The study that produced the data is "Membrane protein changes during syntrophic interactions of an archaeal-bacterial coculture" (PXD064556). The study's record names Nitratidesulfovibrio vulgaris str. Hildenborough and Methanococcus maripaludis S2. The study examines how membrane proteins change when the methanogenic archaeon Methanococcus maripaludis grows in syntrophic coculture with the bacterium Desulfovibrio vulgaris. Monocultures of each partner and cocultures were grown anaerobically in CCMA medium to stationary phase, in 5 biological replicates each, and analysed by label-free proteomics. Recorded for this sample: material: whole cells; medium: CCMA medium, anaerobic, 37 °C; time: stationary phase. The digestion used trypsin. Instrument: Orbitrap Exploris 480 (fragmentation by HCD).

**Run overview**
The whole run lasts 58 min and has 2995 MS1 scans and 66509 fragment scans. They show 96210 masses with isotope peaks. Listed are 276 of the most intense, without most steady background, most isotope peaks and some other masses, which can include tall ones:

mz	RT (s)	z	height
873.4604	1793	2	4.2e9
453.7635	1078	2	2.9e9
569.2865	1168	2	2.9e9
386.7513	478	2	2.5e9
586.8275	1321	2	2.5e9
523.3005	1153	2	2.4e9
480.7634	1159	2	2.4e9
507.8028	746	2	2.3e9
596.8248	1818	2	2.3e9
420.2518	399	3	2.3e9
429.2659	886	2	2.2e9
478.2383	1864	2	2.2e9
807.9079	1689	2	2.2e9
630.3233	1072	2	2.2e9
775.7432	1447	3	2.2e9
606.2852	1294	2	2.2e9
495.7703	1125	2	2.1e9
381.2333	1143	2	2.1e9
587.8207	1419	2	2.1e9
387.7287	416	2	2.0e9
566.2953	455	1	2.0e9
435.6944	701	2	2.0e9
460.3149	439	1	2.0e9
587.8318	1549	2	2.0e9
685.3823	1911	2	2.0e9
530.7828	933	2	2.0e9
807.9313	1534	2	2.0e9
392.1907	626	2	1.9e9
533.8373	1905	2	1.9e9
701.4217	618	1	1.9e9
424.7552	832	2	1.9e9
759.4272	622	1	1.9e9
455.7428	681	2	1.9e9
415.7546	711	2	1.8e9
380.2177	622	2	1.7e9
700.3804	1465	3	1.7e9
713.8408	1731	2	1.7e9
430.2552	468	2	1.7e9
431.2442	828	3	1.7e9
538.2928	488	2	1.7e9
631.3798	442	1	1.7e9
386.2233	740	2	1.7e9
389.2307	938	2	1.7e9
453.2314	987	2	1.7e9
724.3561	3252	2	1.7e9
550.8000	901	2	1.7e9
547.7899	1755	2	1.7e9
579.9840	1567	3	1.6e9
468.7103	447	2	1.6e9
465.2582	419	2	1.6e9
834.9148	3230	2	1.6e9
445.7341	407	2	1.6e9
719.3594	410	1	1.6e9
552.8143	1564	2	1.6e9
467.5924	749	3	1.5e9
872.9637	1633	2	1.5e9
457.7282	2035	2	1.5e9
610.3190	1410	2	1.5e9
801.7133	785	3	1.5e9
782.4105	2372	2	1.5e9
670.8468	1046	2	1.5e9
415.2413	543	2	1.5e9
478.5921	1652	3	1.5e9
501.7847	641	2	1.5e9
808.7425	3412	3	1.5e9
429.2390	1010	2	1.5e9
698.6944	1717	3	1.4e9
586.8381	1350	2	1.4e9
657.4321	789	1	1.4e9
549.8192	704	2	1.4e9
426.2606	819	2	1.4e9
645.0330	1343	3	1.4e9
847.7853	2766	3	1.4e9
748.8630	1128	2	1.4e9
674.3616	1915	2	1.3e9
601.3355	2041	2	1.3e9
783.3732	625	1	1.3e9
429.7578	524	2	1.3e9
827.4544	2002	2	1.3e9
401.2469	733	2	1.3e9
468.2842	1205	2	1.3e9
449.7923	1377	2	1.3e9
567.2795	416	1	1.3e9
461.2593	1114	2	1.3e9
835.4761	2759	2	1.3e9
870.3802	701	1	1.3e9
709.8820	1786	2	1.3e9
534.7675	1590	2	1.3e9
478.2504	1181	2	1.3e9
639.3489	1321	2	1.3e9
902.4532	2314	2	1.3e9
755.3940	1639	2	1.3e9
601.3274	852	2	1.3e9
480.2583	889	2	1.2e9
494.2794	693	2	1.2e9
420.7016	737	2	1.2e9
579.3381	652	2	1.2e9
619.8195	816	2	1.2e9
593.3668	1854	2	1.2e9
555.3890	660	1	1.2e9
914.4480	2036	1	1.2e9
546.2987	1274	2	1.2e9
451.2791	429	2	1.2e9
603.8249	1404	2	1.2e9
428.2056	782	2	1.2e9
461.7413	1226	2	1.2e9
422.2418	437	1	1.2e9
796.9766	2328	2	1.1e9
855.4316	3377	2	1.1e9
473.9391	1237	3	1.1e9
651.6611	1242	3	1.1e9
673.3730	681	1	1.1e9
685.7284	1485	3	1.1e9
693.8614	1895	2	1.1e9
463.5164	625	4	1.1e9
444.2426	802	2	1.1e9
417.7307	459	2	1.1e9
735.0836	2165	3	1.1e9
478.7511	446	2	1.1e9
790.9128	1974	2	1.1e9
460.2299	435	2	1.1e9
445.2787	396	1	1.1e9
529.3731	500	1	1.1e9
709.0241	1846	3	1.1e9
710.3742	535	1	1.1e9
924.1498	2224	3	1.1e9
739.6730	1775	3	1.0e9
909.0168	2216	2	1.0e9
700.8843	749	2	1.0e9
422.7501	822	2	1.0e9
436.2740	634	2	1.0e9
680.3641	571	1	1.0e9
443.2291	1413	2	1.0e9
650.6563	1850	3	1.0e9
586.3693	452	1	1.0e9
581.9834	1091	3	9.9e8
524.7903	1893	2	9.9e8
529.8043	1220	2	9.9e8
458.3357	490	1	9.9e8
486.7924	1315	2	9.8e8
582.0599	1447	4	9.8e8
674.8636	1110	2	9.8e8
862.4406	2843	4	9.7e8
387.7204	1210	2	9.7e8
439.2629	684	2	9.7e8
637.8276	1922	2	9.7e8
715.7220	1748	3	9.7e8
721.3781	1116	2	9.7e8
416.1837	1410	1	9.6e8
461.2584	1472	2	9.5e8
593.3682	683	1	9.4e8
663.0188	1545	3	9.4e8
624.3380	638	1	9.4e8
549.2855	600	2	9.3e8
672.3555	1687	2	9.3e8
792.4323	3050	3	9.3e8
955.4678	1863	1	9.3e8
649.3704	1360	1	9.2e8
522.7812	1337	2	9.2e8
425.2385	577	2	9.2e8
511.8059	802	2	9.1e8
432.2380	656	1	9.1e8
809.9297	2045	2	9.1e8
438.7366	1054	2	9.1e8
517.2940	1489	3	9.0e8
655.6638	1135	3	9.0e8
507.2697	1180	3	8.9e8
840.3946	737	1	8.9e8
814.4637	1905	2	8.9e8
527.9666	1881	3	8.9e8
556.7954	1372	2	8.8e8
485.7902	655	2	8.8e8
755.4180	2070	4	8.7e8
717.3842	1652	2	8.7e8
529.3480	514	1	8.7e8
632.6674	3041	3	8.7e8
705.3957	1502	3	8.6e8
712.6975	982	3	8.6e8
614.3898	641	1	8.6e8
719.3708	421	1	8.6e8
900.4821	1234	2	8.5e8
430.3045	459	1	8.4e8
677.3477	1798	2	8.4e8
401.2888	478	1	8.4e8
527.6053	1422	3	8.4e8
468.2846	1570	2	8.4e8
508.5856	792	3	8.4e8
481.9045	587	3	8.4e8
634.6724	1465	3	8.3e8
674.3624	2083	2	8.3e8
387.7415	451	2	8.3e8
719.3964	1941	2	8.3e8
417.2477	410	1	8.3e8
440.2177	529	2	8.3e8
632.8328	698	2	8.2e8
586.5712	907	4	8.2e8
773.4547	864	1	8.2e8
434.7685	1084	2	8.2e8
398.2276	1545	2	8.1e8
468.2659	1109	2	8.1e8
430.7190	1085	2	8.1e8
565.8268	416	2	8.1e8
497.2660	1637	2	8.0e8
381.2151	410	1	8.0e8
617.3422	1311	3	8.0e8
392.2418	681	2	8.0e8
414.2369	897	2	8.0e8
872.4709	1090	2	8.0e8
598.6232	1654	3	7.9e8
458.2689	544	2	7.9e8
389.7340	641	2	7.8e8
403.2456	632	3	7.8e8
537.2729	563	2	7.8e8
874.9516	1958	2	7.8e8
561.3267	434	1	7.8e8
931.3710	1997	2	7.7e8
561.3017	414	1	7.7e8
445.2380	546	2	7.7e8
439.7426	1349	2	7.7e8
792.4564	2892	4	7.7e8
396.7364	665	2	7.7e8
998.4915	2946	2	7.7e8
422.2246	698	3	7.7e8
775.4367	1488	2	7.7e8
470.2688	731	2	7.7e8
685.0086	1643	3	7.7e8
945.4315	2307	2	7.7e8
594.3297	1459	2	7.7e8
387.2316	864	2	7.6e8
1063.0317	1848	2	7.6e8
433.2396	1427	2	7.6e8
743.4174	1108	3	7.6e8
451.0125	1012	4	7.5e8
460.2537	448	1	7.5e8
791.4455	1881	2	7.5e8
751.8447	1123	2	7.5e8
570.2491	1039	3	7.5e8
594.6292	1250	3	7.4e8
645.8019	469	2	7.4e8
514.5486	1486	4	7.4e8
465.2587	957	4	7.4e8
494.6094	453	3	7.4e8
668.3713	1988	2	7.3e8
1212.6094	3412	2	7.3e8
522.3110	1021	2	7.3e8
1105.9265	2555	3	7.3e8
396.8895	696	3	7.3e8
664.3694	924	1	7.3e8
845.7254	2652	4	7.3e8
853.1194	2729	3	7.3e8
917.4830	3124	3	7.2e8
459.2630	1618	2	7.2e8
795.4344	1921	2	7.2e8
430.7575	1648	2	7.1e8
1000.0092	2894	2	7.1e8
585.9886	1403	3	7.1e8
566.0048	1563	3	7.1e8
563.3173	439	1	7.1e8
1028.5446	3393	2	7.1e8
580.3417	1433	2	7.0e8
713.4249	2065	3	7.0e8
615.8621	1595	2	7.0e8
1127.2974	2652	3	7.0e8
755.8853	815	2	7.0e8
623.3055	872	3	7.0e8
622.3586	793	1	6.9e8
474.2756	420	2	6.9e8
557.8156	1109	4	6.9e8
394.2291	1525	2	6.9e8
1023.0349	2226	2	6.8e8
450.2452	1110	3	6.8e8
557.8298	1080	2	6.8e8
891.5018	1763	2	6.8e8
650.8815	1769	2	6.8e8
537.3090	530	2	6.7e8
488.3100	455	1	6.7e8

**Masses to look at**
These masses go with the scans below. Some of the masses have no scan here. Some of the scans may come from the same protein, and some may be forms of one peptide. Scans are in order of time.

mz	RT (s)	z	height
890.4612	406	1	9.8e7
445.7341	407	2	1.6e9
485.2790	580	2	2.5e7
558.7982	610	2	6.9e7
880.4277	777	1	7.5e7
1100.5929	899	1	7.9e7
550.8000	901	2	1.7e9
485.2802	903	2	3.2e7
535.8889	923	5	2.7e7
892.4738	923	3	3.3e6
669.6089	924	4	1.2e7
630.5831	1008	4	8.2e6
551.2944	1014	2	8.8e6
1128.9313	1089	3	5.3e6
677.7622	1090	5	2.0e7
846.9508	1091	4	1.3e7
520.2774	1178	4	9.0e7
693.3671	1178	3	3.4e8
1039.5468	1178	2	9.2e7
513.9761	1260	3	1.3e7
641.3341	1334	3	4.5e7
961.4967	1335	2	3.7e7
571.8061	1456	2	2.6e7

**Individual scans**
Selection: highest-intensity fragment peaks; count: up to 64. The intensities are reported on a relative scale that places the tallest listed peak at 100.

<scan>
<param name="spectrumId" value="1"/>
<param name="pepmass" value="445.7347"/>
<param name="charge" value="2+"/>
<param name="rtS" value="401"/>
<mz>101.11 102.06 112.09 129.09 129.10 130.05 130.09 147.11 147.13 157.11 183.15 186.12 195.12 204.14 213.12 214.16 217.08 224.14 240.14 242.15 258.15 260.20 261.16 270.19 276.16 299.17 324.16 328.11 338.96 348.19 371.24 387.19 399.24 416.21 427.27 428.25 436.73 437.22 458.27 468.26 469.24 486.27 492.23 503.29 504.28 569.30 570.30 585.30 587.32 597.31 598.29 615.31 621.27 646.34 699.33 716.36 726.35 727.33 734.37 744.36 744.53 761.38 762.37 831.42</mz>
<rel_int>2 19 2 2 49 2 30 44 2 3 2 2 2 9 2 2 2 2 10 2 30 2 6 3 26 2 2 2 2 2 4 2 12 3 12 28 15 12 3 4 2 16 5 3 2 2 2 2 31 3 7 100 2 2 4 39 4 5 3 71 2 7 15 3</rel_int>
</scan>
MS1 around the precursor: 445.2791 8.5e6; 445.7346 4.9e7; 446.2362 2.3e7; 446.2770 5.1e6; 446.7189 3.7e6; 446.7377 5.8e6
Suggested sequence: RLESEEK - 99%
Source protein: Co-chaperonin GroES (groES, Q72AL5, Nitratidesulfovibrio vulgaris)
Peaks accounted for: 615.31 is b5, 744.36 is b6, 129.10 is y1-H2O, 147.11 is y1, 716.36 is a6, 587.32 is a5, 258.15 is y2-H2O, 130.09 is y1-NH3, 276.16 is y2, 102.06 is imm E, 486.27 is b4, 436.73 is precursor-H2O 2+, 399.24 is b3, 437.22 is precursor-NH3 2+, 598.29 is b5-NH3, 492.23 is y4, 727.33 is b6-NH3, 726.35 is b6-H2O, 371.24 is a3, 468.26 is b4-H2O, 458.27 is a4, 597.31 is b5-H2O, 270.19 is b2, 469.24 is b4-NH3, 621.27 is y5, 217.08 is int. ES, 101.11 is imm K, 112.09 is imm R-NH3, 387.19 is y3-H2O

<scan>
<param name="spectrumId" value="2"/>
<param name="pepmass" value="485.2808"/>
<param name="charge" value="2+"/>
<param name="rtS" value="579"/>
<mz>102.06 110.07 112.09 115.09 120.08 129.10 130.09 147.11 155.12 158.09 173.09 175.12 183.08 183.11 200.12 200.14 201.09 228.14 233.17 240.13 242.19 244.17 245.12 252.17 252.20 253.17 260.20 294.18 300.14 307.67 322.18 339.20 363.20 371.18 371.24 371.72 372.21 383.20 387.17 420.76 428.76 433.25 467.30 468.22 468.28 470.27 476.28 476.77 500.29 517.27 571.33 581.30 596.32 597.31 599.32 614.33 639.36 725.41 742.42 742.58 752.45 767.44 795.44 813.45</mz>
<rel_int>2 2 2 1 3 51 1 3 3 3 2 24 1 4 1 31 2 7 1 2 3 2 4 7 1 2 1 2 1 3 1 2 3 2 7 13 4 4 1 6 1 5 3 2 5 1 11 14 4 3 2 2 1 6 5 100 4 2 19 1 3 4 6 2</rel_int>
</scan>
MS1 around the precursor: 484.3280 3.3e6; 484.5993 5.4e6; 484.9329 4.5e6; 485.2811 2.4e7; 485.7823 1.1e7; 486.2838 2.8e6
Suggested sequence: NLKPLNDR - 65%
Source protein: Co-chaperonin GroES (groES, Q72AL5, Nitratidesulfovibrio vulgaris), if the peptide is right
Peaks accounted for: 614.33 is y5, 200.14 is a2, 175.12 is y1, 742.42 is y6, 476.77 is precursor-NH3 2+, 371.72 is y6 2+, 476.28 is precursor-H2O 2+, 228.14 is b2, 795.44 is b7, 767.44 is a7, 242.19 is int. LK, 363.20 is y6-NH3 2+, 158.09 is y1-NH3, 307.67 is y5 2+, 517.27 is y4, 339.20 is b3-NH3, 112.09 is imm R-NH3, 596.32 is y5-H2O, 387.17 is y3-NH3

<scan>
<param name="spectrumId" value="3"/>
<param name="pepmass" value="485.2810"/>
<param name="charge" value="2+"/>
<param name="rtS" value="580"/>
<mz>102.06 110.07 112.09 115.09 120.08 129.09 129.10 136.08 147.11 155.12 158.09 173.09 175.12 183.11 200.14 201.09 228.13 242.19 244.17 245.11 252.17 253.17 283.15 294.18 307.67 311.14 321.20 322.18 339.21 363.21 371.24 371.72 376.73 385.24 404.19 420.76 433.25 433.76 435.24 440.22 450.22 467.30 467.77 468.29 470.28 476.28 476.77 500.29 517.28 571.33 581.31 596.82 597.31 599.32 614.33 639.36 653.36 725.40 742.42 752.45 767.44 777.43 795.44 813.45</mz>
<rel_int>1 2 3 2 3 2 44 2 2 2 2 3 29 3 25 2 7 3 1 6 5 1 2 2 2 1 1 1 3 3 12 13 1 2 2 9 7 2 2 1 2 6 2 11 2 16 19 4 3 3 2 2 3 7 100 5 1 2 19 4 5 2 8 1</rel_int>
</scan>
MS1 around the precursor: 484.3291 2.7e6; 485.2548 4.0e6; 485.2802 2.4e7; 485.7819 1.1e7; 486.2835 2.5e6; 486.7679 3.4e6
Suggested sequence: NLKPLNDR - 80%
Source protein: Co-chaperonin GroES (groES, Q72AL5, Nitratidesulfovibrio vulgaris), if the peptide is right
Peaks accounted for: 614.33 is y5, 175.12 is y1, 200.14 is a2, 742.42 is y6, 476.77 is precursor-NH3 2+, 476.28 is precursor-H2O 2+, 371.72 is y6 2+, 795.44 is b7, 228.13 is b2, 767.44 is a7, 339.21 is b3-NH3, 517.28 is y4, 363.21 is y6-NH3 2+, 112.09 is imm R-NH3, 242.19 is int. LK, 158.09 is y1-NH3, 725.40 is y6-NH3, 777.43 is b7-H2O, 404.19 is y3, 307.67 is y5 2+

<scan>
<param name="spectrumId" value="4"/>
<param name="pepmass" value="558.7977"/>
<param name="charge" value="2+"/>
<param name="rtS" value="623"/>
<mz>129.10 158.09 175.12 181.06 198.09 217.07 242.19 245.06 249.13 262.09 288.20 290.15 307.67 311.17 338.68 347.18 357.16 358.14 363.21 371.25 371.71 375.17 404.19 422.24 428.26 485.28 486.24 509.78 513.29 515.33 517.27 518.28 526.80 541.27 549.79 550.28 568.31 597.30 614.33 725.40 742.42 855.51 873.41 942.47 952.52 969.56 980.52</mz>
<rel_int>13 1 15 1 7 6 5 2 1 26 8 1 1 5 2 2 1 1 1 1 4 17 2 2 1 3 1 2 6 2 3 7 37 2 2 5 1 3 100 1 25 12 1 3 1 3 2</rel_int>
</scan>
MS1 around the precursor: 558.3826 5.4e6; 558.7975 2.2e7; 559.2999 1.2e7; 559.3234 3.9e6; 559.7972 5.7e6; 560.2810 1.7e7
Suggested sequence: M(ox)NLKPLNDR - 99%
Source protein: Co-chaperonin GroES (groES, Q72AL5, Nitratidesulfovibrio vulgaris)
Peaks accounted for: 614.33 is y5, 526.80 is precursor-CH4SO 2+, 262.09 is b2, 742.42 is y6, 375.17 is b3, 175.12 is y1, 855.51 is y7, 198.09 is b2-CH4SO, 550.28 is precursor-NH3 2+, 242.19 is int. LK, 311.17 is b3-CH4SO, 371.71 is y6 2+, 969.56 is y8, 942.47 is b8, 597.30 is y5-NH3, 485.28 is y8 2+, 517.27 is y4, 347.18 is a3, 404.19 is y3, 245.06 is b2-NH3, 549.79 is precursor-H2O 2+, 428.26 is y7 2+, 486.24 is b4-NH3, 357.16 is b3-H2O, 952.52 is y8-NH3, 290.15 is y2, 307.67 is y5 2+, 725.40 is y6-NH3, 158.09 is y1-NH3, 363.21 is y6-NH3 2+, 358.14 is b3-NH3

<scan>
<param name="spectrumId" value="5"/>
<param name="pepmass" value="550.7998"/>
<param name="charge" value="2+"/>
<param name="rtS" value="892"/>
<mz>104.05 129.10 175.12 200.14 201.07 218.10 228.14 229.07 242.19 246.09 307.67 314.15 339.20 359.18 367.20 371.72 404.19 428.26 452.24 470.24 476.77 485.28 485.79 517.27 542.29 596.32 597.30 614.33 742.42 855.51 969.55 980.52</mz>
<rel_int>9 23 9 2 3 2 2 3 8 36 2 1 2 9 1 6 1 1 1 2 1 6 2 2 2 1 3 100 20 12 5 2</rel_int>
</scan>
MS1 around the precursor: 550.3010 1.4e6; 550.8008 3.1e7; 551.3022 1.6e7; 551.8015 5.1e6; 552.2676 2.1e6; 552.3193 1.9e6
Against scan 4, this peptide measures about 16.00 Da lighter. The peaks in common include that scan's y5, y5 2+, y6, y6 2+, y7, y7 2+, y8 and y8 2+. Moved by the same mass: scan 4's b2 to 246.09, b3 to 359.18.
Suggested sequence: MNLKPLNDR - 99%
Source protein: Co-chaperonin GroES (groES, Q72AL5, Nitratidesulfovibrio vulgaris)
Peaks accounted for: 614.33 is y5, 246.09 is b2, 742.42 is y6, 855.51 is y7, 359.18 is b3, 175.12 is y1, 104.05 is imm M, 242.19 is int. LK, 485.28 is y8 2+, 371.72 is y6 2+, 969.55 is y8, 597.30 is y5-NH3, 229.07 is b2-NH3, 542.29 is precursor-NH3 2+, 200.14 is int. NL-CO, 307.67 is y5 2+, 517.27 is y4, 470.24 is b4-NH3, 228.14 is int. NL, 218.10 is a2, 428.26 is y7 2+, 404.19 is y3, 476.77 is y8-NH3 2+, 596.32 is y5-H2O

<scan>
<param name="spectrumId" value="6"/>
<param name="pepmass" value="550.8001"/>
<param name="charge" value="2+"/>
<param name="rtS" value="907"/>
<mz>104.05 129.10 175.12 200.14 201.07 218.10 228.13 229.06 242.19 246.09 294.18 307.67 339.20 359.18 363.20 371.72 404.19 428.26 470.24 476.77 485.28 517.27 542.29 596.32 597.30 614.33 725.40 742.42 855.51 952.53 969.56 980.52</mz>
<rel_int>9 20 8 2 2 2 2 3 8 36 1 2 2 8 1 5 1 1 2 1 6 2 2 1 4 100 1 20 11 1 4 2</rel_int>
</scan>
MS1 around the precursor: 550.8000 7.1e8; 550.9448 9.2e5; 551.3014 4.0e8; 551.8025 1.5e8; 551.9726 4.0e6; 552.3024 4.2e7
Same precursor as scan 5 and at about the same time. Recurring here: that scan's y5, y5 2+, y6, y6 2+, y7, y7 2+, y8 and y8 2+.
Suggested sequence: MNLKPLNDR - 99%
Source protein: Co-chaperonin GroES (groES, Q72AL5, Nitratidesulfovibrio vulgaris)
Peaks accounted for: 614.33 is y5, 246.09 is b2, 742.42 is y6, 855.51 is y7, 104.05 is imm M, 175.12 is y1, 242.19 is int. LK, 359.18 is b3, 485.28 is y8 2+, 371.72 is y6 2+, 969.56 is y8, 597.30 is y5-NH3, 229.06 is b2-NH3, 542.29 is precursor-NH3 2+, 517.27 is y4, 200.14 is int. NL-CO, 307.67 is y5 2+, 218.10 is a2, 228.13 is int. NL, 470.24 is b4-NH3, 404.19 is y3, 428.26 is y7 2+, 363.20 is y6-NH3 2+, 596.32 is y5-H2O, 952.53 is y8-NH3, 476.77 is y8-NH3 2+, 725.40 is y6-NH3

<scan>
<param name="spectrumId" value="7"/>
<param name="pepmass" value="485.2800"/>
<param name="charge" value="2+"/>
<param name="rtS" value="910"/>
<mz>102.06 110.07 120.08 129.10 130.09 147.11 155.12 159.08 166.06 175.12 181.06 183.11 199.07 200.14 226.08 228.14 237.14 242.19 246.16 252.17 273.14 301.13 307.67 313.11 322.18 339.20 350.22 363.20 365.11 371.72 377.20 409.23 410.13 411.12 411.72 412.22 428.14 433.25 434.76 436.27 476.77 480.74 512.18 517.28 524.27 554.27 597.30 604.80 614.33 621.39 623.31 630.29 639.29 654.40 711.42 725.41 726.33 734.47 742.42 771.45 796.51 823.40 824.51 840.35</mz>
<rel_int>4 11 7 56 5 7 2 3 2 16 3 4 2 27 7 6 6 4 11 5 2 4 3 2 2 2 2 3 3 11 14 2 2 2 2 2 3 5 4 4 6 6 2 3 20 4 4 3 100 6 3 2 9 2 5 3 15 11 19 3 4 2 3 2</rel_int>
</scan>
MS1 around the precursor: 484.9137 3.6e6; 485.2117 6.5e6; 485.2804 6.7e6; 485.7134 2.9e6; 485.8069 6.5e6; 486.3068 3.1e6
Suggested sequence: unassigned

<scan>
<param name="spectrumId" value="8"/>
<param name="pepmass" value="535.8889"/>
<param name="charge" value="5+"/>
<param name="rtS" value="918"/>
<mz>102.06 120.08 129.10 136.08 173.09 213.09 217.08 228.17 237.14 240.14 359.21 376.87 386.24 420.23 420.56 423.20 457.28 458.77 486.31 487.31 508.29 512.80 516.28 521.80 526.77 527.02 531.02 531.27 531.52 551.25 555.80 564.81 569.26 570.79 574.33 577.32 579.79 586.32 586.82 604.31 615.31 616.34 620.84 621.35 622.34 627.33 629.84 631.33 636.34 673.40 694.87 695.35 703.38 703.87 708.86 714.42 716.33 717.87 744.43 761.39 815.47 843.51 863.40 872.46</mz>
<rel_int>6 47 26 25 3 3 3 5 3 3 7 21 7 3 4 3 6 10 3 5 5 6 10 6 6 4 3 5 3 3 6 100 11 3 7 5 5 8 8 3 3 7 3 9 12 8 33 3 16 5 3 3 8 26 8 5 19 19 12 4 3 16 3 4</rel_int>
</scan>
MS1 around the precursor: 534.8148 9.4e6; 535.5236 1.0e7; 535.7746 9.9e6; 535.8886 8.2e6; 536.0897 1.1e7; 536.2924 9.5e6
Suggested sequence: RLESEEKTAGGLYIPDTAKEKPSR - 99%
Source protein: Co-chaperonin GroES (groES, Q72AL5, Nitratidesulfovibrio vulgaris)
Peaks accounted for: 564.81 is y10 2+, 136.08 is imm Y, 376.87 is y10 3+, 717.87 is b13 2+, 636.34 is b12 2+, 744.43 is y6, 458.77 is y8 2+, 516.28 is y9 2+, 621.35 is y11 2+, 708.86 is b13-H2O 2+, 627.33 is b12-H2O 2+, 386.24 is int. KEK, 359.21 is y3, 616.34 is y5, 555.80 is y10-H2O 2+, 457.28 is int. AKEK, 102.06 is imm E, 487.31 is y4, 579.79 is b11 2+, 872.46 is b7, 570.79 is b11-H2O 2+, 615.31 is b5, 217.08 is int. ES, 173.09 is int. TA, 815.47 is y7, 213.09 is int. PD

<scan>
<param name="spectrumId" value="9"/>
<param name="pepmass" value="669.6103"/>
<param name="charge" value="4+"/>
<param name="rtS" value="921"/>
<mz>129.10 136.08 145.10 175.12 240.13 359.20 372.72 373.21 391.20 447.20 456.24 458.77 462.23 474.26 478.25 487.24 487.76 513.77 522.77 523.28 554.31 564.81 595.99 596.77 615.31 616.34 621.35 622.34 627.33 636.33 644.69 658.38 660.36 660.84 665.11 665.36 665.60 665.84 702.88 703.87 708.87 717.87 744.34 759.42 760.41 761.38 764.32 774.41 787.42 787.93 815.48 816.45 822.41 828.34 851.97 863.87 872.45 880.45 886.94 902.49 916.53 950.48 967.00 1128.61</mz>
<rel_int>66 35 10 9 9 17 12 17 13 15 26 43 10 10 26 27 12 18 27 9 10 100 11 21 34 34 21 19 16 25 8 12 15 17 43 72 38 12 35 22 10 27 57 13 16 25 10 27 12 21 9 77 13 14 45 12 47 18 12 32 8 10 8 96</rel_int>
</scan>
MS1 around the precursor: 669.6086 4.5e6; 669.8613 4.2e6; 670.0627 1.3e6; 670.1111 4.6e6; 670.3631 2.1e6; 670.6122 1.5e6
Same neutral mass as scan 8, at another charge and at about the same time. Recurring here: that scan's b12 2+, b13 2+, y3, y5, y7, y8 2+, y10 2+ and y11 2+.
Suggested sequence: RLESEEKTAGGLYIPDTAKEKPSR - 99%
Source protein: Co-chaperonin GroES (groES, Q72AL5, Nitratidesulfovibrio vulgaris)
Peaks accounted for: 564.81 is y10 2+, 1128.61 is y10, 816.45 is y15 2+, 665.36 is precursor-NH3 4+, 872.45 is b7, 851.97 is y16 2+, 665.11 is precursor-H2O 4+, 458.77 is y8 2+, 665.60 is precursor-NH3 4+ 13C, 702.88 is y12 2+, 136.08 is imm Y, 616.34 is y5, 615.31 is b5, 902.49 is y17 2+, 522.77 is b9 2+, 774.41 is b14 2+, 717.87 is b13 2+, 478.25 is b8-H2O 2+, 636.33 is b12 2+, 621.35 is y11 2+, 787.93 is y14 2+, 513.77 is b9-H2O 2+, 880.45 is b16 2+, 359.20 is y3, 627.33 is b12-H2O 2+, 391.20 is int. GGLY, 759.42 is y13 2+, 372.72 is y6 2+, 708.87 is b13-H2O 2+, 175.12 is y1, 815.48 is y7, 916.53 is y8, 644.69 is y18 3+

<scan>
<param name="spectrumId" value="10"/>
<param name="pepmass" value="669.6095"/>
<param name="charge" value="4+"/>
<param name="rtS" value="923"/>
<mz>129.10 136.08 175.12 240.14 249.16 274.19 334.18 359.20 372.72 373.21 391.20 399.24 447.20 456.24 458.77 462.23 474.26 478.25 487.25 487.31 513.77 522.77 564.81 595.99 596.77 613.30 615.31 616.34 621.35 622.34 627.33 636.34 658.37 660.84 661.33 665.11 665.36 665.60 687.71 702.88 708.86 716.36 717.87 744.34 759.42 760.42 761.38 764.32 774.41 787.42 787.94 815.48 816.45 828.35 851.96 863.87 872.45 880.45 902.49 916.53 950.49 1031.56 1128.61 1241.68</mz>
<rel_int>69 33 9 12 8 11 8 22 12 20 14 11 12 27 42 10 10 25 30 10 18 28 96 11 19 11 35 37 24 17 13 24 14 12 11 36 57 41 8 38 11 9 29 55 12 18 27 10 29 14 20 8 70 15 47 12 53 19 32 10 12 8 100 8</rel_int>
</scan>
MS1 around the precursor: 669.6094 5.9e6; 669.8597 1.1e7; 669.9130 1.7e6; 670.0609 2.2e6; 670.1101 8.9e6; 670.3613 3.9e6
Same neutral mass as scan 8, at another charge and at about the same time. Recurring here: that scan's b12 2+, b13 2+, y3, y5, y7, y8 2+, y10 2+ and y11 2+.
Suggested sequence: RLESEEKTAGGLYIPDTAKEKPSR - 99%
Source protein: Co-chaperonin GroES (groES, Q72AL5, Nitratidesulfovibrio vulgaris)
Peaks accounted for: 1128.61 is y10, 564.81 is y10 2+, 816.45 is y15 2+, 665.36 is precursor-NH3 4+, 872.45 is b7, 851.96 is y16 2+, 458.77 is y8 2+, 665.60 is precursor-NH3 4+ 13C, 702.88 is y12 2+, 616.34 is y5, 665.11 is precursor-H2O 4+, 615.31 is b5, 136.08 is imm Y, 902.49 is y17 2+, 487.25 is b8 2+, 717.87 is b13 2+, 774.41 is b14 2+, 522.77 is b9 2+, 478.25 is b8-H2O 2+, 636.34 is b12 2+, 621.35 is y11 2+, 359.20 is y3, 787.94 is y14 2+, 880.45 is b16 2+, 513.77 is b9-H2O 2+, 391.20 is int. GGLY, 627.33 is b12-H2O 2+, 759.42 is y13 2+, 372.72 is y6 2+, 399.24 is b3, 708.86 is b13-H2O 2+, 916.53 is y8, 175.12 is y1, 334.18 is int. GLY, 1241.68 is y11, 1031.56 is y9, 815.48 is y7, 687.71 is y19 3+

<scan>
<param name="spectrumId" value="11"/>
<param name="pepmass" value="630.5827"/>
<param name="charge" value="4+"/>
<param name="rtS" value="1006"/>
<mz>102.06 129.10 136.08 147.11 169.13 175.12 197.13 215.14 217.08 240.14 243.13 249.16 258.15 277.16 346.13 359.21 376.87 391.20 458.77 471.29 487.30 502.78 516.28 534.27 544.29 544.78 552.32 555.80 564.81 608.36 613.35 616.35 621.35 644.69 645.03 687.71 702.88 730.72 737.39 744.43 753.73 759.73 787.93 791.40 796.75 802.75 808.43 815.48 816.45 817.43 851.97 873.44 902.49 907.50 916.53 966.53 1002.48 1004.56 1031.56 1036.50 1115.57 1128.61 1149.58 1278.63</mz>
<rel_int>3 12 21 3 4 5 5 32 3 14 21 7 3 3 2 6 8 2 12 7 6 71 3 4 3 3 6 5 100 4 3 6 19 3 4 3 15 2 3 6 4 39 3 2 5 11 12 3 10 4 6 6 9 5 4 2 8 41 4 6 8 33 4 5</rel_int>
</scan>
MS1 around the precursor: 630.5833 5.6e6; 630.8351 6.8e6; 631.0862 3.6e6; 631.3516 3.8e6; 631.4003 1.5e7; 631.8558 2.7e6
Against scan 8, this peptide measures about 156.11 Da lighter. Shared peaks include that scan's y5, y6, y7, y8 2+, y9 2+, y10 2+, y10 3+ and y11 2+.
Suggested sequence: LESEEKTAGGLYIPDTAKEKPSR - 99%
Source protein: Co-chaperonin GroES (groES, Q72AL5, Nitratidesulfovibrio vulgaris)
Peaks accounted for: 564.81 is y10 2+, 759.73 is y21 3+, 1128.61 is y10, 215.14 is a2, 243.13 is b2, 136.08 is imm Y, 621.35 is y11 2+, 702.88 is y12 2+, 240.14 is int. EK-H2O, 458.77 is y8 2+, 802.75 is y22 3+, 816.45 is y15 2+, 902.49 is y17 2+, 376.87 is y10 3+, 1002.48 is b10, 1115.57 is b11, 249.16 is int. LY-CO, 616.35 is y5, 359.21 is y3, 851.97 is y16 2+, 744.43 is y6, 487.30 is y4, 175.12 is y1, 1278.63 is b12, 555.80 is y10-H2O 2+, 1031.56 is y9, 916.53 is y8, 645.03 is y18 3+ 13C, 217.08 is int. ES, 687.71 is y19 3+, 516.28 is y9 2+, 102.06 is imm E, 815.48 is y7, 644.69 is y18 3+, 787.93 is y14 2+, 258.15 is int. EK, 277.16 is int. LY, 391.20 is int. GGLY, 966.53 is y18 2+, 730.72 is y20 3+, 346.13 is int. ESE

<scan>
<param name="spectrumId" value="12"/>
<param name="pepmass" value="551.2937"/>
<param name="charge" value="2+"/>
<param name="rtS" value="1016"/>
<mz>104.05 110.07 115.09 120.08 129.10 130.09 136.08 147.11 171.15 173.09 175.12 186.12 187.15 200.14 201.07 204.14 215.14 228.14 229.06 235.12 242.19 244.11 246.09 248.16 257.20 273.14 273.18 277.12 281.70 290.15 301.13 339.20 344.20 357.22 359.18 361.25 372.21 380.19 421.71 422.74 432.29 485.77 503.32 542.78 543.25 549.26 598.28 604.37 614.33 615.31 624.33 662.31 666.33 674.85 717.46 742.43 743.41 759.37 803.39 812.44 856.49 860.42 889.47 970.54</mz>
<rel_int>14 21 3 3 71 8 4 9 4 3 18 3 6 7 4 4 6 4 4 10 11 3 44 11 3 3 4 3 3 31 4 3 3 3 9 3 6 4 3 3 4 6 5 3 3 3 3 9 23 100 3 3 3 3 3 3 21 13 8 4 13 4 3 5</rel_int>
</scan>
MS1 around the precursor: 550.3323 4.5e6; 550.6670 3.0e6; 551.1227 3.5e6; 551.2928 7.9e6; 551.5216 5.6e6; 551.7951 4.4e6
Compared with scan 6, the neutral mass is about 0.99 Da heavier. Recurring here: scan 6's b2, b3 and y1. Moved by the same mass, divided by the ion's charge: scan 6's y5 to 615.31, y6 to 743.41, y6 2+ to 372.21, y7 to 856.49, y8 to 970.54.
Suggested sequence: MNLKPLN(deam)DR - 98%
Source protein: Co-chaperonin GroES (groES, Q72AL5, Nitratidesulfovibrio vulgaris)
Peaks accounted for: 615.31 is y5, 246.09 is b2, 290.15 is y2, 743.41 is y6, 175.12 is y1, 104.05 is imm M, 856.49 is y7, 242.19 is int. LK, 359.18 is b3, 200.14 is int. NL-CO, 485.77 is y8 2+, 372.21 is y6 2+, 970.54 is y8, 229.06 is b2-NH3, 228.14 is int. NL, 812.44 is b7, 598.28 is y5-NH3, 542.78 is precursor-NH3 2+

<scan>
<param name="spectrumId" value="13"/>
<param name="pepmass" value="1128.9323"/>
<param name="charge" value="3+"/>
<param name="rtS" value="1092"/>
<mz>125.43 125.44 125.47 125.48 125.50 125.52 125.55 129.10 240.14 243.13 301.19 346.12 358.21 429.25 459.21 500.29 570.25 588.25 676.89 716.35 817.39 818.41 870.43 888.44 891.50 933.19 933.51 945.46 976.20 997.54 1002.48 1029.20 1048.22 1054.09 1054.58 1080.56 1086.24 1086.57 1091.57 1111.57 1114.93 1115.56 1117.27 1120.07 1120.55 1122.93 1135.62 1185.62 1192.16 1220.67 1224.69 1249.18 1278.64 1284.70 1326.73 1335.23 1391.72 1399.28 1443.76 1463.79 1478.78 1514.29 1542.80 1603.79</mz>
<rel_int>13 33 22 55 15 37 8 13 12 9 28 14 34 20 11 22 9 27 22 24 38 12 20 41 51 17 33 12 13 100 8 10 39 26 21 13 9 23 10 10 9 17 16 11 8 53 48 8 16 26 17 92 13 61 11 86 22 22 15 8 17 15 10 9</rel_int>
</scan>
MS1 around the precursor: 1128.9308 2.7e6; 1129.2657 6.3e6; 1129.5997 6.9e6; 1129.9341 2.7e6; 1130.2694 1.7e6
Relative to scan 11, this peptide measures about 865.47 Da heavier. Shared peaks include scan 11's b2, b10, b11 and b12. Moved by the same mass, divided by the ion's charge: scan 11's y3 to 1224.69 (y13 here), y8 2+ to 891.50 (y18 2+ here), y10 2+ to 997.54 (y20 2+ here), y11 2+ to 1054.09 (y21 2+ here), y12 2+ to 1135.62 (y22 2+ here).
Suggested sequence: LESEEKTAGGLYIPDTAKEKPSRGEVVAAGPGK - 99%
Source protein: Co-chaperonin GroES (groES, Q72AL5, Nitratidesulfovibrio vulgaris)
Peaks accounted for: 997.54 is y20 2+, 1249.18 is y25 2+, 1335.23 is y27 2+, 1284.70 is y26 2+, 1122.93 is precursor-H2O 3+, 891.50 is y18 2+, 1135.62 is y22 2+, 888.44 is b8, 1048.22 is y31 3+, 817.39 is b7, 358.21 is y4, 301.19 is y3, 588.25 is b5, 1220.67 is y24 2+, 1054.09 is y21 2+, 716.35 is b6, 1399.28 is y28 2+, 1391.72 is b13, 676.89 is y14 2+, 500.29 is y6, 429.25 is y5, 870.43 is b8-H2O, 1115.56 is b11, 1224.69 is y13, 1478.78 is b28 2+, 1192.16 is y23 2+, 1514.29 is b29 2+, 346.12 is int. ESE, 129.10 is y1-H2O, 1278.64 is b12, 945.46 is b9, 459.21 is b4, 1326.73 is y27-NH3 2+, 1542.80 is b30 2+, 570.25 is b5-H2O, 243.13 is b2, 1603.79 is b15, 1002.48 is b10, 1463.79 is y29 2+

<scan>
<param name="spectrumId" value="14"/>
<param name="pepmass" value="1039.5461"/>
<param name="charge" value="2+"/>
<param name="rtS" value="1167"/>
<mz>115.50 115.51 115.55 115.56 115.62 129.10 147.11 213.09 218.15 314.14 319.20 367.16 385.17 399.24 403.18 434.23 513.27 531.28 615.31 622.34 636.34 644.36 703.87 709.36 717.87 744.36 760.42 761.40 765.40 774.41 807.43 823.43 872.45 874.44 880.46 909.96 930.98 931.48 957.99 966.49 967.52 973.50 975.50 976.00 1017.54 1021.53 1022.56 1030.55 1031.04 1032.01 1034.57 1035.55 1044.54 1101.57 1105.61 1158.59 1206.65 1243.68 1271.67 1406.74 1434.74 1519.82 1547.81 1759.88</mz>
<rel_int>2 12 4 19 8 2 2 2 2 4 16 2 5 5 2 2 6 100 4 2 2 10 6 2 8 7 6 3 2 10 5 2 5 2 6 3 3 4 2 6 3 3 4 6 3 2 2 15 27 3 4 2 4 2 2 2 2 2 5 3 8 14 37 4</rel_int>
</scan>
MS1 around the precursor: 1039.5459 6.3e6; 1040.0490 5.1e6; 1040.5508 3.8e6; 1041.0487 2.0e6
Relative to scan 8, this peptide measures about 597.33 Da lighter. Shared peaks include that scan's b5, b7, b12 2+ and b13 2+.
Suggested sequence: RLESEEKTAGGLYIPDTAK - 99%
Source protein: Co-chaperonin GroES (groES, Q72AL5, Nitratidesulfovibrio vulgaris)
Peaks accounted for: 531.28 is y5, 1547.81 is b14, 1031.04 is precursor-NH3 2+, 319.20 is y3, 1030.55 is precursor-H2O 2+, 1519.82 is a14, 774.41 is b14 2+, 644.36 is y6, 1434.74 is b13, 717.87 is b13 2+, 744.36 is b6, 513.27 is y5-H2O, 880.46 is b16 2+, 966.49 is b18 2+, 872.45 is b7, 385.17 is int. PDTA, 1271.67 is b12, 807.43 is y7, 399.24 is b3, 931.48 is b17 2+ 13C, 1044.54 is b9, 615.31 is b5, 1759.88 is b16, 1034.57 is y10, 314.14 is int. PDT, 973.50 is b8, 930.98 is b17 2+, 1017.54 is y10-NH3, 1406.74 is a13, 129.10 is y1-H2O, 1101.57 is b10, 957.99 is b18-NH3 2+, 636.34 is b12 2+, 213.09 is int. PD, 218.15 is y2, 147.11 is y1, 765.40 is b14-H2O 2+, 434.23 is y4, 1206.65 is y12, 1105.61 is y11, 709.36 is b13-NH3 2+, 1158.59 is b11

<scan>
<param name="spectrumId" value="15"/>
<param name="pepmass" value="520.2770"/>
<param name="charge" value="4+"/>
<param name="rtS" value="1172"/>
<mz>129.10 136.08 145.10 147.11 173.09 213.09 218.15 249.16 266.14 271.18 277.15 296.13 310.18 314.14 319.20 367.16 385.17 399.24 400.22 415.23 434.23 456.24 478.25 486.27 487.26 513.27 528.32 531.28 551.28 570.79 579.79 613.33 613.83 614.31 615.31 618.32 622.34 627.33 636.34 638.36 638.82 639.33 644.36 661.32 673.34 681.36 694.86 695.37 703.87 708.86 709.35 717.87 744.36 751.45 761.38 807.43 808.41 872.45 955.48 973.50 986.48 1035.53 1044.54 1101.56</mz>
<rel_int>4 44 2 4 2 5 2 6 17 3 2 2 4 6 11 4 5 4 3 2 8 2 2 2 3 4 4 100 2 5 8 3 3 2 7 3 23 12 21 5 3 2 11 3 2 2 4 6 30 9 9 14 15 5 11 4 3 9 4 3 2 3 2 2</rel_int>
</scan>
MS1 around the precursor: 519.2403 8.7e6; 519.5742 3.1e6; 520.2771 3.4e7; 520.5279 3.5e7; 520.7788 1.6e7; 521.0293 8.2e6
The same neutral mass as scan 14, at another charge and at about the same time. Shared peaks include scan 14's b13 2+, y1, y2, y3, y4, y5, y6 and y7.
Suggested sequence: RLESEEKTAGGLYIPDTAK - 99%
Source protein: Co-chaperonin GroES (groES, Q72AL5, Nitratidesulfovibrio vulgaris)
Peaks accounted for: 531.28 is y5, 136.08 is imm Y, 636.34 is b12 2+, 266.14 is y5 2+, 744.36 is b6, 717.87 is b13 2+, 627.33 is y6-NH3, 319.20 is y3, 644.36 is y6, 872.45 is b7, 708.86 is b13-H2O 2+, 709.35 is b13-NH3 2+, 434.23 is y4, 579.79 is b11 2+, 615.31 is b5, 314.14 is int. PDT, 249.16 is int. LY-CO, 385.17 is int. PDTA, 570.79 is b11-H2O 2+, 213.09 is int. PD, 513.27 is y5-H2O, 807.43 is y7, 399.24 is b3, 129.10 is y1-H2O, 147.11 is y1, 955.48 is b8-H2O, 973.50 is b8, 487.26 is b8 2+, 296.13 is int. PDT-H2O, 218.15 is y2, 551.28 is b10 2+, 1044.54 is b9, 478.25 is b8-H2O 2+, 486.27 is b4, 145.10 is int. TA-CO, 1101.56 is b10, 277.15 is int. LY, 173.09 is int. TA

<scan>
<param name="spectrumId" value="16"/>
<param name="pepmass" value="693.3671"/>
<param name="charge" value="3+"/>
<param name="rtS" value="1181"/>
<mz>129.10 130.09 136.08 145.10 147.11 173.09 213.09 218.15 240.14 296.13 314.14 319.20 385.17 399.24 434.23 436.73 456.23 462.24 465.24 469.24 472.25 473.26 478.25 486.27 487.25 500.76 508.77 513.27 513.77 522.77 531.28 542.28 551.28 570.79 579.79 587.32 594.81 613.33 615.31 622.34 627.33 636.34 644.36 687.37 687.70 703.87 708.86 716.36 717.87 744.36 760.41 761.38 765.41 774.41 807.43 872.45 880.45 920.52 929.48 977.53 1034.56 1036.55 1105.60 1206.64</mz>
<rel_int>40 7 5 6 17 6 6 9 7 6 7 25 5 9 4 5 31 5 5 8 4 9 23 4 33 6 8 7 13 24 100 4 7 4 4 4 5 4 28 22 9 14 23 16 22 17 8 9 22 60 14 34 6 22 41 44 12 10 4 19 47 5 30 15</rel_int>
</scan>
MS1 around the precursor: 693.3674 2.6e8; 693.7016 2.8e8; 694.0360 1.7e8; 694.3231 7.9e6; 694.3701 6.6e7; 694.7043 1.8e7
Same neutral mass as scan 15, in a different charge state and at about the same time. Shared peaks include scan 15's b13 2+, y1, y2, y3, y4, y5, y6 and y7.
Suggested sequence: RLESEEKTAGGLYIPDTAK - 99%
Source protein: Co-chaperonin GroES (groES, Q72AL5, Nitratidesulfovibrio vulgaris)
Peaks accounted for: 531.28 is y5, 744.36 is b6, 1034.56 is y10, 872.45 is b7, 807.43 is y7, 129.10 is y1-H2O, 487.25 is b8 2+, 1105.60 is y11, 615.31 is b5, 319.20 is y3, 522.77 is b9 2+, 644.36 is y6, 478.25 is b8-H2O 2+, 687.70 is precursor-NH3 3+, 717.87 is b13 2+, 774.41 is b14 2+, 977.53 is y9, 147.11 is y1, 687.37 is precursor-H2O 3+, 1206.64 is y12, 636.34 is b12 2+, 513.77 is b9-H2O 2+, 880.45 is b16 2+, 920.52 is y8, 218.15 is y2, 716.36 is a6, 399.24 is b3, 708.86 is b13-H2O 2+, 469.24 is b4-NH3, 508.77 is y10-H2O 2+, 551.28 is b10 2+, 314.14 is int. PDT, 513.27 is y5-H2O, 130.09 is y1-NH3, 145.10 is int. TA-CO, 173.09 is int. TA, 765.41 is b14-H2O 2+, 296.13 is int. PDT-H2O, 213.09 is int. PD, 436.73 is b7 2+, 136.08 is imm Y, 385.17 is int. PDTA, 579.79 is b11 2+, 486.27 is b4, 570.79 is b11-H2O 2+, 434.23 is y4, 542.28 is b10-H2O 2+, 587.32 is a5

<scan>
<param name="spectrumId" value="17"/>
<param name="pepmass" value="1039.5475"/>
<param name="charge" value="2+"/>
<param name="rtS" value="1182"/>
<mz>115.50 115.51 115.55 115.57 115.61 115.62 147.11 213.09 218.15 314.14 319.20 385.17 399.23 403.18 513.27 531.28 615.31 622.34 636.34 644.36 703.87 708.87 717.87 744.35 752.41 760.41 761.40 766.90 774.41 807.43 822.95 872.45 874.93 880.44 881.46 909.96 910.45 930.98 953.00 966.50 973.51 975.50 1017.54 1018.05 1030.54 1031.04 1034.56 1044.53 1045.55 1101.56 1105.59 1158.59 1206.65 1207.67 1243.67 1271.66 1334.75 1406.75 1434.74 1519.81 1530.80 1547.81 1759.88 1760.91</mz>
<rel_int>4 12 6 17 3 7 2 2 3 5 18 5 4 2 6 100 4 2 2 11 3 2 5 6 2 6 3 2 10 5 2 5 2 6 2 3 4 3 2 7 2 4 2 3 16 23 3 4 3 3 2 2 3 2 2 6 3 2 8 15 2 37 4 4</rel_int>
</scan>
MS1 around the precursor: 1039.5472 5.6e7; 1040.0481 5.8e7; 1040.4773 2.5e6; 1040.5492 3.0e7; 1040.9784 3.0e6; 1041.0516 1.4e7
The same neutral mass as scan 16, in a different charge state and at about the same time. Shared peaks include scan 16's y2, y3, y5, y6, y7, y10, y11 and y12.
Suggested sequence: RLESEEKTAGGLYIPDTAK - 99%
Source protein: Co-chaperonin GroES (groES, Q72AL5, Nitratidesulfovibrio vulgaris)
Peaks accounted for: 531.28 is y5, 1547.81 is b14, 1031.04 is precursor-NH3 2+, 319.20 is y3, 1030.54 is precursor-H2O 2+, 1519.81 is a14, 644.36 is y6, 774.41 is b14 2+, 1434.74 is b13, 966.50 is b18 2+, 513.27 is y5-H2O, 744.35 is b6, 1271.66 is b12, 880.44 is b16 2+, 717.87 is b13 2+, 872.45 is b7, 385.17 is int. PDTA, 807.43 is y7, 314.14 is int. PDT, 615.31 is b5, 1044.53 is b9, 399.23 is b3, 1759.88 is b16, 930.98 is b17 2+, 1101.56 is b10, 1034.56 is y10, 218.15 is y2, 1334.75 is y13, 1206.65 is y12, 147.11 is y1, 1243.67 is a12, 973.51 is b8, 636.34 is b12 2+, 1105.59 is y11, 1158.59 is b11, 213.09 is int. PD, 1017.54 is y10-NH3, 822.95 is b15 2+, 708.87 is b13-H2O 2+, 1530.80 is b14-NH3

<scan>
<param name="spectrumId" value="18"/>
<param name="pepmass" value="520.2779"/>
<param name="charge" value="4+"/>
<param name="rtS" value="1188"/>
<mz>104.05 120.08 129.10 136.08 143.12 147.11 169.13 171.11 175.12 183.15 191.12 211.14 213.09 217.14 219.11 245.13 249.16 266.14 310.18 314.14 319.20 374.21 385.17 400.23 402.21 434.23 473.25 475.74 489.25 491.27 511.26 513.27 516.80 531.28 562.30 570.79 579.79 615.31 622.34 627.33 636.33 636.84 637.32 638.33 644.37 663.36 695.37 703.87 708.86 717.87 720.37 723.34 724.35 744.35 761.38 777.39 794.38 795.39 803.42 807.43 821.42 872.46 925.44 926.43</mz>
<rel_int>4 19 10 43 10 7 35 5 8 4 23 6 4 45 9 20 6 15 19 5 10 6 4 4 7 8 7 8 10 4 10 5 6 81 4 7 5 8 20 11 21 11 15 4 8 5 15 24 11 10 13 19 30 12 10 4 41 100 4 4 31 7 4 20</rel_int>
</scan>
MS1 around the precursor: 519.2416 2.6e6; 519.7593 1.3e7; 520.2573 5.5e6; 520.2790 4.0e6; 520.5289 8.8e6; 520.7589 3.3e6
Same neutral mass as scan 17, in a different charge state and at about the same time. Shared peaks include that scan's b7, b12 2+, b13 2+, y1, y3, y5, y6 and y7.
Suggested sequence: RLESEEKTAGGLYIPDTAK - 99%
Source protein: Co-chaperonin GroES (groES, Q72AL5, Nitratidesulfovibrio vulgaris)
Peaks accounted for: 531.28 is y5, 136.08 is imm Y, 191.12 is b3-H2O 2+, 636.33 is b12 2+, 266.14 is y5 2+, 744.35 is b6, 708.86 is b13-H2O 2+, 627.33 is y6-NH3, 319.20 is y3, 129.10 is y1-H2O, 717.87 is b13 2+, 644.37 is y6, 434.23 is y4, 615.31 is b5, 872.46 is b7, 147.11 is y1, 570.79 is b11-H2O 2+, 374.21 is int. YIP, 579.79 is b11 2+, 314.14 is int. PDT, 513.27 is y5-H2O, 807.43 is y7, 385.17 is int. PDTA

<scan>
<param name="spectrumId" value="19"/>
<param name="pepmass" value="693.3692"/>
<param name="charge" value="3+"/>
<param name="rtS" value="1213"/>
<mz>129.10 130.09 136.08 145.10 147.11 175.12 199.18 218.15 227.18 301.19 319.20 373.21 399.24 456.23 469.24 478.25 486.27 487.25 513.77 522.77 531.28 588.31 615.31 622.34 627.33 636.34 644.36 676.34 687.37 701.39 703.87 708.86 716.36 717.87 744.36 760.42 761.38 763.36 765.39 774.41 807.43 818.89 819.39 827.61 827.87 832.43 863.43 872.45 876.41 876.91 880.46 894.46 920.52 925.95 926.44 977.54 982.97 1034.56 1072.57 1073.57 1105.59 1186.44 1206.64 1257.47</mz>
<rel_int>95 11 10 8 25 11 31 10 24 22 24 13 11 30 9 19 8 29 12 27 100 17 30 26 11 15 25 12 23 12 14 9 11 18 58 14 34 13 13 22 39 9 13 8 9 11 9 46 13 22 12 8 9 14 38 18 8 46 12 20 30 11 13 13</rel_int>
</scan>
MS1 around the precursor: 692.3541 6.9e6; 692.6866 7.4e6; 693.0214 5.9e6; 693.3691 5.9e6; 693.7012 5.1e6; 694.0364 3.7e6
Same neutral mass as scan 18, in a different charge state and at about the same time. Shared peaks include scan 18's b7, b12 2+, b13 2+, y1, y3, y5, y6 and y7.
Suggested sequence: RLESEEKTAGGLYIPDTAK - 99%
Source protein: Co-chaperonin GroES (groES, Q72AL5, Nitratidesulfovibrio vulgaris)
Peaks accounted for: 531.28 is y5, 129.10 is y1-H2O, 744.36 is b6, 1034.56 is y10, 872.45 is b7, 807.43 is y7, 615.31 is b5, 1105.59 is y11, 487.25 is b8 2+, 522.77 is b9 2+, 147.11 is y1, 644.36 is y6, 319.20 is y3, 687.37 is precursor-H2O 3+, 774.41 is b14 2+, 301.19 is y3-H2O, 478.25 is b8-H2O 2+, 977.54 is y9, 717.87 is b13 2+, 636.34 is b12 2+, 1206.64 is y12, 513.77 is b9-H2O 2+, 880.46 is b16 2+, 716.36 is a6, 130.09 is y1-NH3, 399.24 is b3, 218.15 is y2, 136.08 is imm Y, 708.86 is b13-H2O 2+, 469.24 is b4-NH3, 486.27 is b4

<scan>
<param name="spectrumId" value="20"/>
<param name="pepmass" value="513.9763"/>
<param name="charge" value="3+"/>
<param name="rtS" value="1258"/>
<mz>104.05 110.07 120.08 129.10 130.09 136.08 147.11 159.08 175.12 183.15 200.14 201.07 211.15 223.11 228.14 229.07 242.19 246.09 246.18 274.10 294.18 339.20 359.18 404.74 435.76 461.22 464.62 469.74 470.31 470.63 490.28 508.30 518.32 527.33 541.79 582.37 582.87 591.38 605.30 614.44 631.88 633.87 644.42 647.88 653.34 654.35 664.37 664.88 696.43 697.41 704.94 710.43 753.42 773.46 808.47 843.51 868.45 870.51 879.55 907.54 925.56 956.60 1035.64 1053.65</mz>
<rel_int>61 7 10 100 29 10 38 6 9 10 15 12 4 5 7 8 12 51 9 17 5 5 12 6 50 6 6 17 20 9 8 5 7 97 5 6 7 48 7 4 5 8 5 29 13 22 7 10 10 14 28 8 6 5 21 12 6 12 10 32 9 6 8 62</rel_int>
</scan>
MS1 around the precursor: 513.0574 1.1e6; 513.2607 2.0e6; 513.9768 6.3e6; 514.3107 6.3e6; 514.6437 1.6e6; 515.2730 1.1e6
Compared with scan 6, this peptide measures about 439.32 Da heavier. Shared peaks include that scan's b2 and b3. Moved by the same mass, divided by the ion's charge: that scan's y1 to 614.44 (y5 here), y3 to 843.51 (y7 here), y4 to 956.60 (y8 here), y5 to 1053.65 (y9 here), y5 2+ to 527.33 (y9 2+ here).
Suggested sequence: MNLKPLNDRVLVK - 99%
Source protein: Co-chaperonin GroES (groES, Q72AL5, Nitratidesulfovibrio vulgaris)
Peaks accounted for: 129.10 is y1-H2O, 527.33 is y9 2+, 1053.65 is y9, 104.05 is imm M, 246.09 is b2, 591.38 is y10 2+, 147.11 is y1, 130.09 is y1-NH3, 704.94 is y12 2+, 200.14 is int. NL-CO, 697.41 is b6, 242.19 is int. LK, 359.18 is b3, 843.51 is y7, 696.43 is y12-NH3 2+, 183.15 is int. PL-CO, 246.18 is y2, 229.07 is b2-NH3, 1035.64 is y9-H2O, 228.14 is int. NL, 582.87 is y10-NH3 2+, 518.32 is y9-H2O 2+, 582.37 is y10-H2O 2+, 956.60 is y8, 508.30 is precursor-NH3 3+, 541.79 is b9 2+, 211.15 is int. PL, 614.44 is y5

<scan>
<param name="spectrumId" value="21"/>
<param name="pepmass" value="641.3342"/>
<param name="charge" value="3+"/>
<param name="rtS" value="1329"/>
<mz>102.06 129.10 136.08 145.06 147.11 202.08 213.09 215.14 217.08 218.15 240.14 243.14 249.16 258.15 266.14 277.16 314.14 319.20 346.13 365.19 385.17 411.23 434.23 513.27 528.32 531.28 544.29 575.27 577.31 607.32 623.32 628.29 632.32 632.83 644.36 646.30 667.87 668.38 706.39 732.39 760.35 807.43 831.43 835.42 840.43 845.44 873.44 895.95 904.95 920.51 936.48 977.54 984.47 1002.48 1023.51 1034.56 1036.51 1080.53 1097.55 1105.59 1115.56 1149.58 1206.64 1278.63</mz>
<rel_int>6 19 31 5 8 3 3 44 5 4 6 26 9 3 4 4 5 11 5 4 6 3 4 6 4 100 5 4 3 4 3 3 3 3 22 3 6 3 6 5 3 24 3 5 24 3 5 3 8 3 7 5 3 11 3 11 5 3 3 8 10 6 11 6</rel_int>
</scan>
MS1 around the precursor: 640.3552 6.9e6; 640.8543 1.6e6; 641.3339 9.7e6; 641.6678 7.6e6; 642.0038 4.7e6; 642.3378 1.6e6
Against scan 14, the neutral mass is about 156.10 Da lighter. Recurring here: scan 14's y3, y4, y5, y6, y7, y10, y11 and y12. Shifted by that mass: that scan's b3 to 243.14 (b2 here), b11 to 1002.48 (b10 here), b12 to 1115.56 (b11 here), b13 to 1278.63 (b12 here).
Suggested sequence: LESEEKTAGGLYIPDTAK - 99%
Source protein: Co-chaperonin GroES (groES, Q72AL5, Nitratidesulfovibrio vulgaris)
Peaks accounted for: 531.28 is y5, 215.14 is a2, 136.08 is imm Y, 243.14 is b2, 807.43 is y7, 840.43 is y16 2+, 644.36 is y6, 129.10 is y1-H2O, 1034.56 is y10, 1206.64 is y12, 319.20 is y3, 1002.48 is b10, 1115.56 is b11, 249.16 is int. LY-CO, 904.95 is y17 2+, 1105.59 is y11, 147.11 is y1, 513.27 is y5-H2O, 102.06 is imm E, 240.14 is int. EK-H2O, 1278.63 is b12, 667.87 is y13 2+, 385.17 is int. PDTA, 314.14 is int. PDT, 346.13 is int. ESE, 732.39 is y14 2+, 977.54 is y9, 217.08 is int. ES, 218.15 is y2, 266.14 is y5 2+, 434.23 is y4, 277.16 is int. LY, 984.47 is b10-H2O, 895.95 is y17-H2O 2+, 831.43 is y16-H2O 2+, 258.15 is int. EK, 920.51 is y8, 1097.55 is b11-H2O, 213.09 is int. PD

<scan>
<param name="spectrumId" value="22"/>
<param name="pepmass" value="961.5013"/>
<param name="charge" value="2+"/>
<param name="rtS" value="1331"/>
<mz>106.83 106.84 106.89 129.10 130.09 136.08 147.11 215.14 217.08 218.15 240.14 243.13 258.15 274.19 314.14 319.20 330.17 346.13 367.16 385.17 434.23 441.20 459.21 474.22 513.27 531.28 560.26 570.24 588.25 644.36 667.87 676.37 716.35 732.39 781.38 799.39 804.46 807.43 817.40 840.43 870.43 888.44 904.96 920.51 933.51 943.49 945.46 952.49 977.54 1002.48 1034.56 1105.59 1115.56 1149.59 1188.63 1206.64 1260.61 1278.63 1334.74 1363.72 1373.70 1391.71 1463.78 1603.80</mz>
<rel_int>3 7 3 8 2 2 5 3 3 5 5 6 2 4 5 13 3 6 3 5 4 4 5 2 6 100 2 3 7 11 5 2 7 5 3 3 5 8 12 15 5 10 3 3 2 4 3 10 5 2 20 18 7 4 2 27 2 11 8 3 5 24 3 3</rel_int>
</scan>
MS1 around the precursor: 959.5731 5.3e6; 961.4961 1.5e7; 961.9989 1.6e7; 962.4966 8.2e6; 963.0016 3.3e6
The same neutral mass as scan 21, at another charge and at about the same time. Recurring here: scan 21's y9, y10, y11, y12, y13 2+, y14 2+, y16 2+ and y17 2+.
Suggested sequence: LESEEKTAGGLYIPDTAK - 99%
Source protein: Co-chaperonin GroES (groES, Q72AL5, Nitratidesulfovibrio vulgaris)
Peaks accounted for: 531.28 is y5, 1206.64 is y12, 1391.71 is b13, 1034.56 is y10, 1105.59 is y11, 840.43 is y16 2+, 319.20 is y3, 817.40 is b7, 644.36 is y6, 1278.63 is b12, 952.49 is precursor-H2O 2+, 888.44 is b8, 1334.74 is y13, 129.10 is y1-H2O, 807.43 is y7, 1115.56 is b11, 588.25 is b5, 716.35 is b6, 346.13 is int. ESE, 513.27 is y5-H2O, 243.13 is b2, 667.87 is y13 2+, 314.14 is int. PDT, 977.54 is y9, 1373.70 is b13-H2O, 147.11 is y1, 218.15 is y2, 240.14 is int. EK-H2O, 385.17 is int. PDTA, 459.21 is b4, 732.39 is y14 2+, 870.43 is b8-H2O, 441.20 is b4-H2O, 434.23 is y4, 215.14 is a2, 945.46 is b9, 1463.78 is y14, 920.51 is y8, 904.96 is y17 2+, 1363.72 is a13, 1603.80 is b15, 799.39 is b7-H2O, 217.08 is int. ES, 330.17 is b3, 570.24 is b5-H2O, 258.15 is int. EK, 560.26 is a5, 136.08 is imm Y, 1260.61 is b12-H2O, 1002.48 is b10, 1188.63 is y12-H2O, 130.09 is y1-NH3, 474.22 is int. SEEK

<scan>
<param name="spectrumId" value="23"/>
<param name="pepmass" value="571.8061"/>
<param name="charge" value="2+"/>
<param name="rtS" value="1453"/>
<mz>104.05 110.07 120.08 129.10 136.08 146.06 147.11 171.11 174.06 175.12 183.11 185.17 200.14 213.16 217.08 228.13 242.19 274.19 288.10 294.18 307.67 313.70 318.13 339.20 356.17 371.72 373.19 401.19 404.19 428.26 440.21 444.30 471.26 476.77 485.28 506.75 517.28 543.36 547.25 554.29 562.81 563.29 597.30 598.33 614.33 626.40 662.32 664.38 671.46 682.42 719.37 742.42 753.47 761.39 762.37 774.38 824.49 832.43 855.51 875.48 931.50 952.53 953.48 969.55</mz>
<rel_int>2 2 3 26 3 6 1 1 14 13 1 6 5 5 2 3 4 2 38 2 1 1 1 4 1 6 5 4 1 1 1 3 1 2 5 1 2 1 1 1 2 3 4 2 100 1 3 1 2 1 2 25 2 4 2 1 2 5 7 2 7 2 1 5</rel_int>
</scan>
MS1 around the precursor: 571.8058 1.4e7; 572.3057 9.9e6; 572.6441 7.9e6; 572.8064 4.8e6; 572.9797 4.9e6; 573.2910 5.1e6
Relative to scan 6, this peptide measures about 42.01 Da heavier. The peaks in common include scan 6's y5, y5 2+, y6, y6 2+, y7, y7 2+, y8 and y8 2+. Shifted by that mass: that scan's b2 to 288.10, b3 to 401.19.
Suggested sequence: (ac)-MNLKPLNDR - 99%
Source protein: Co-chaperonin GroES (groES, Q72AL5, Nitratidesulfovibrio vulgaris)
Peaks accounted for: 614.33 is y5, 288.10 is b2, 742.42 is y6, 174.06 is b1, 175.12 is y1, 855.51 is y7, 146.06 is a1, 371.72 is y6 2+, 485.28 is y8 2+, 373.19 is a3, 200.14 is int. NL-CO, 969.55 is y8, 401.19 is b3, 242.19 is int. LK, 597.30 is y5-NH3, 228.13 is int. NL, 563.29 is precursor-NH3 2+, 517.28 is y4, 104.05 is imm M, 476.77 is y8-NH3 2+, 952.53 is y8-NH3, 440.21 is int. PLND, 307.67 is y5 2+, 428.26 is y7 2+, 404.19 is y3

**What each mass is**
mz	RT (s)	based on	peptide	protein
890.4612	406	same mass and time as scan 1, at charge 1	RLESEEK	groES
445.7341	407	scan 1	RLESEEK	groES
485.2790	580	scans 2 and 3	NLKPLNDR (uncertain)	groES, if the peptide is right
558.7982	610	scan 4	M(ox)NLKPLNDR	groES
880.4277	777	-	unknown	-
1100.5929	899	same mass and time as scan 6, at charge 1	MNLKPLNDR	groES
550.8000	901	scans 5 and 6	MNLKPLNDR	groES
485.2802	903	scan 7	unknown	-
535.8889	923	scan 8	RLESEEKTAGGLYIPDTAKEKPSR	groES
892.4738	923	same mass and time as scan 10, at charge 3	RLESEEKTAGGLYIPDTAKEKPSR	groES
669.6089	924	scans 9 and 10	RLESEEKTAGGLYIPDTAKEKPSR	groES
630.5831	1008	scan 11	LESEEKTAGGLYIPDTAKEKPSR	groES
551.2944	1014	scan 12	MNLKPLN(deam)DR	groES
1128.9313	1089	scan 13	LESEEKTAGGLYIPDTAKEKPSRGEVVAAGPGK	groES
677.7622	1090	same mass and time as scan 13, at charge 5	LESEEKTAGGLYIPDTAKEKPSRGEVVAAGPGK	groES
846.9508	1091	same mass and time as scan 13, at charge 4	LESEEKTAGGLYIPDTAKEKPSRGEVVAAGPGK	groES
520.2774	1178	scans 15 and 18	RLESEEKTAGGLYIPDTAK	groES
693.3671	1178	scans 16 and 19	RLESEEKTAGGLYIPDTAK	groES
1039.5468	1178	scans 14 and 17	RLESEEKTAGGLYIPDTAK	groES
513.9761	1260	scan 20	MNLKPLNDRVLVK	groES
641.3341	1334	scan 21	LESEEKTAGGLYIPDTAK	groES
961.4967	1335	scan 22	LESEEKTAGGLYIPDTAK	groES
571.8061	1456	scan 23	(ac)-MNLKPLNDR	groES

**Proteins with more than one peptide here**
- Scans 1, 4, 5, 6, 8, 9, 10, 11, 12, 13, 14, 15, 16, 17, 18, 19, 20, 21, 22 and 23: 8 peptides of Co-chaperonin GroES (groES, Q72AL5, Nitratidesulfovibrio vulgaris). These scans cover residues 1-47 of its 95 residues. Scans 2 and 3 may belong here too.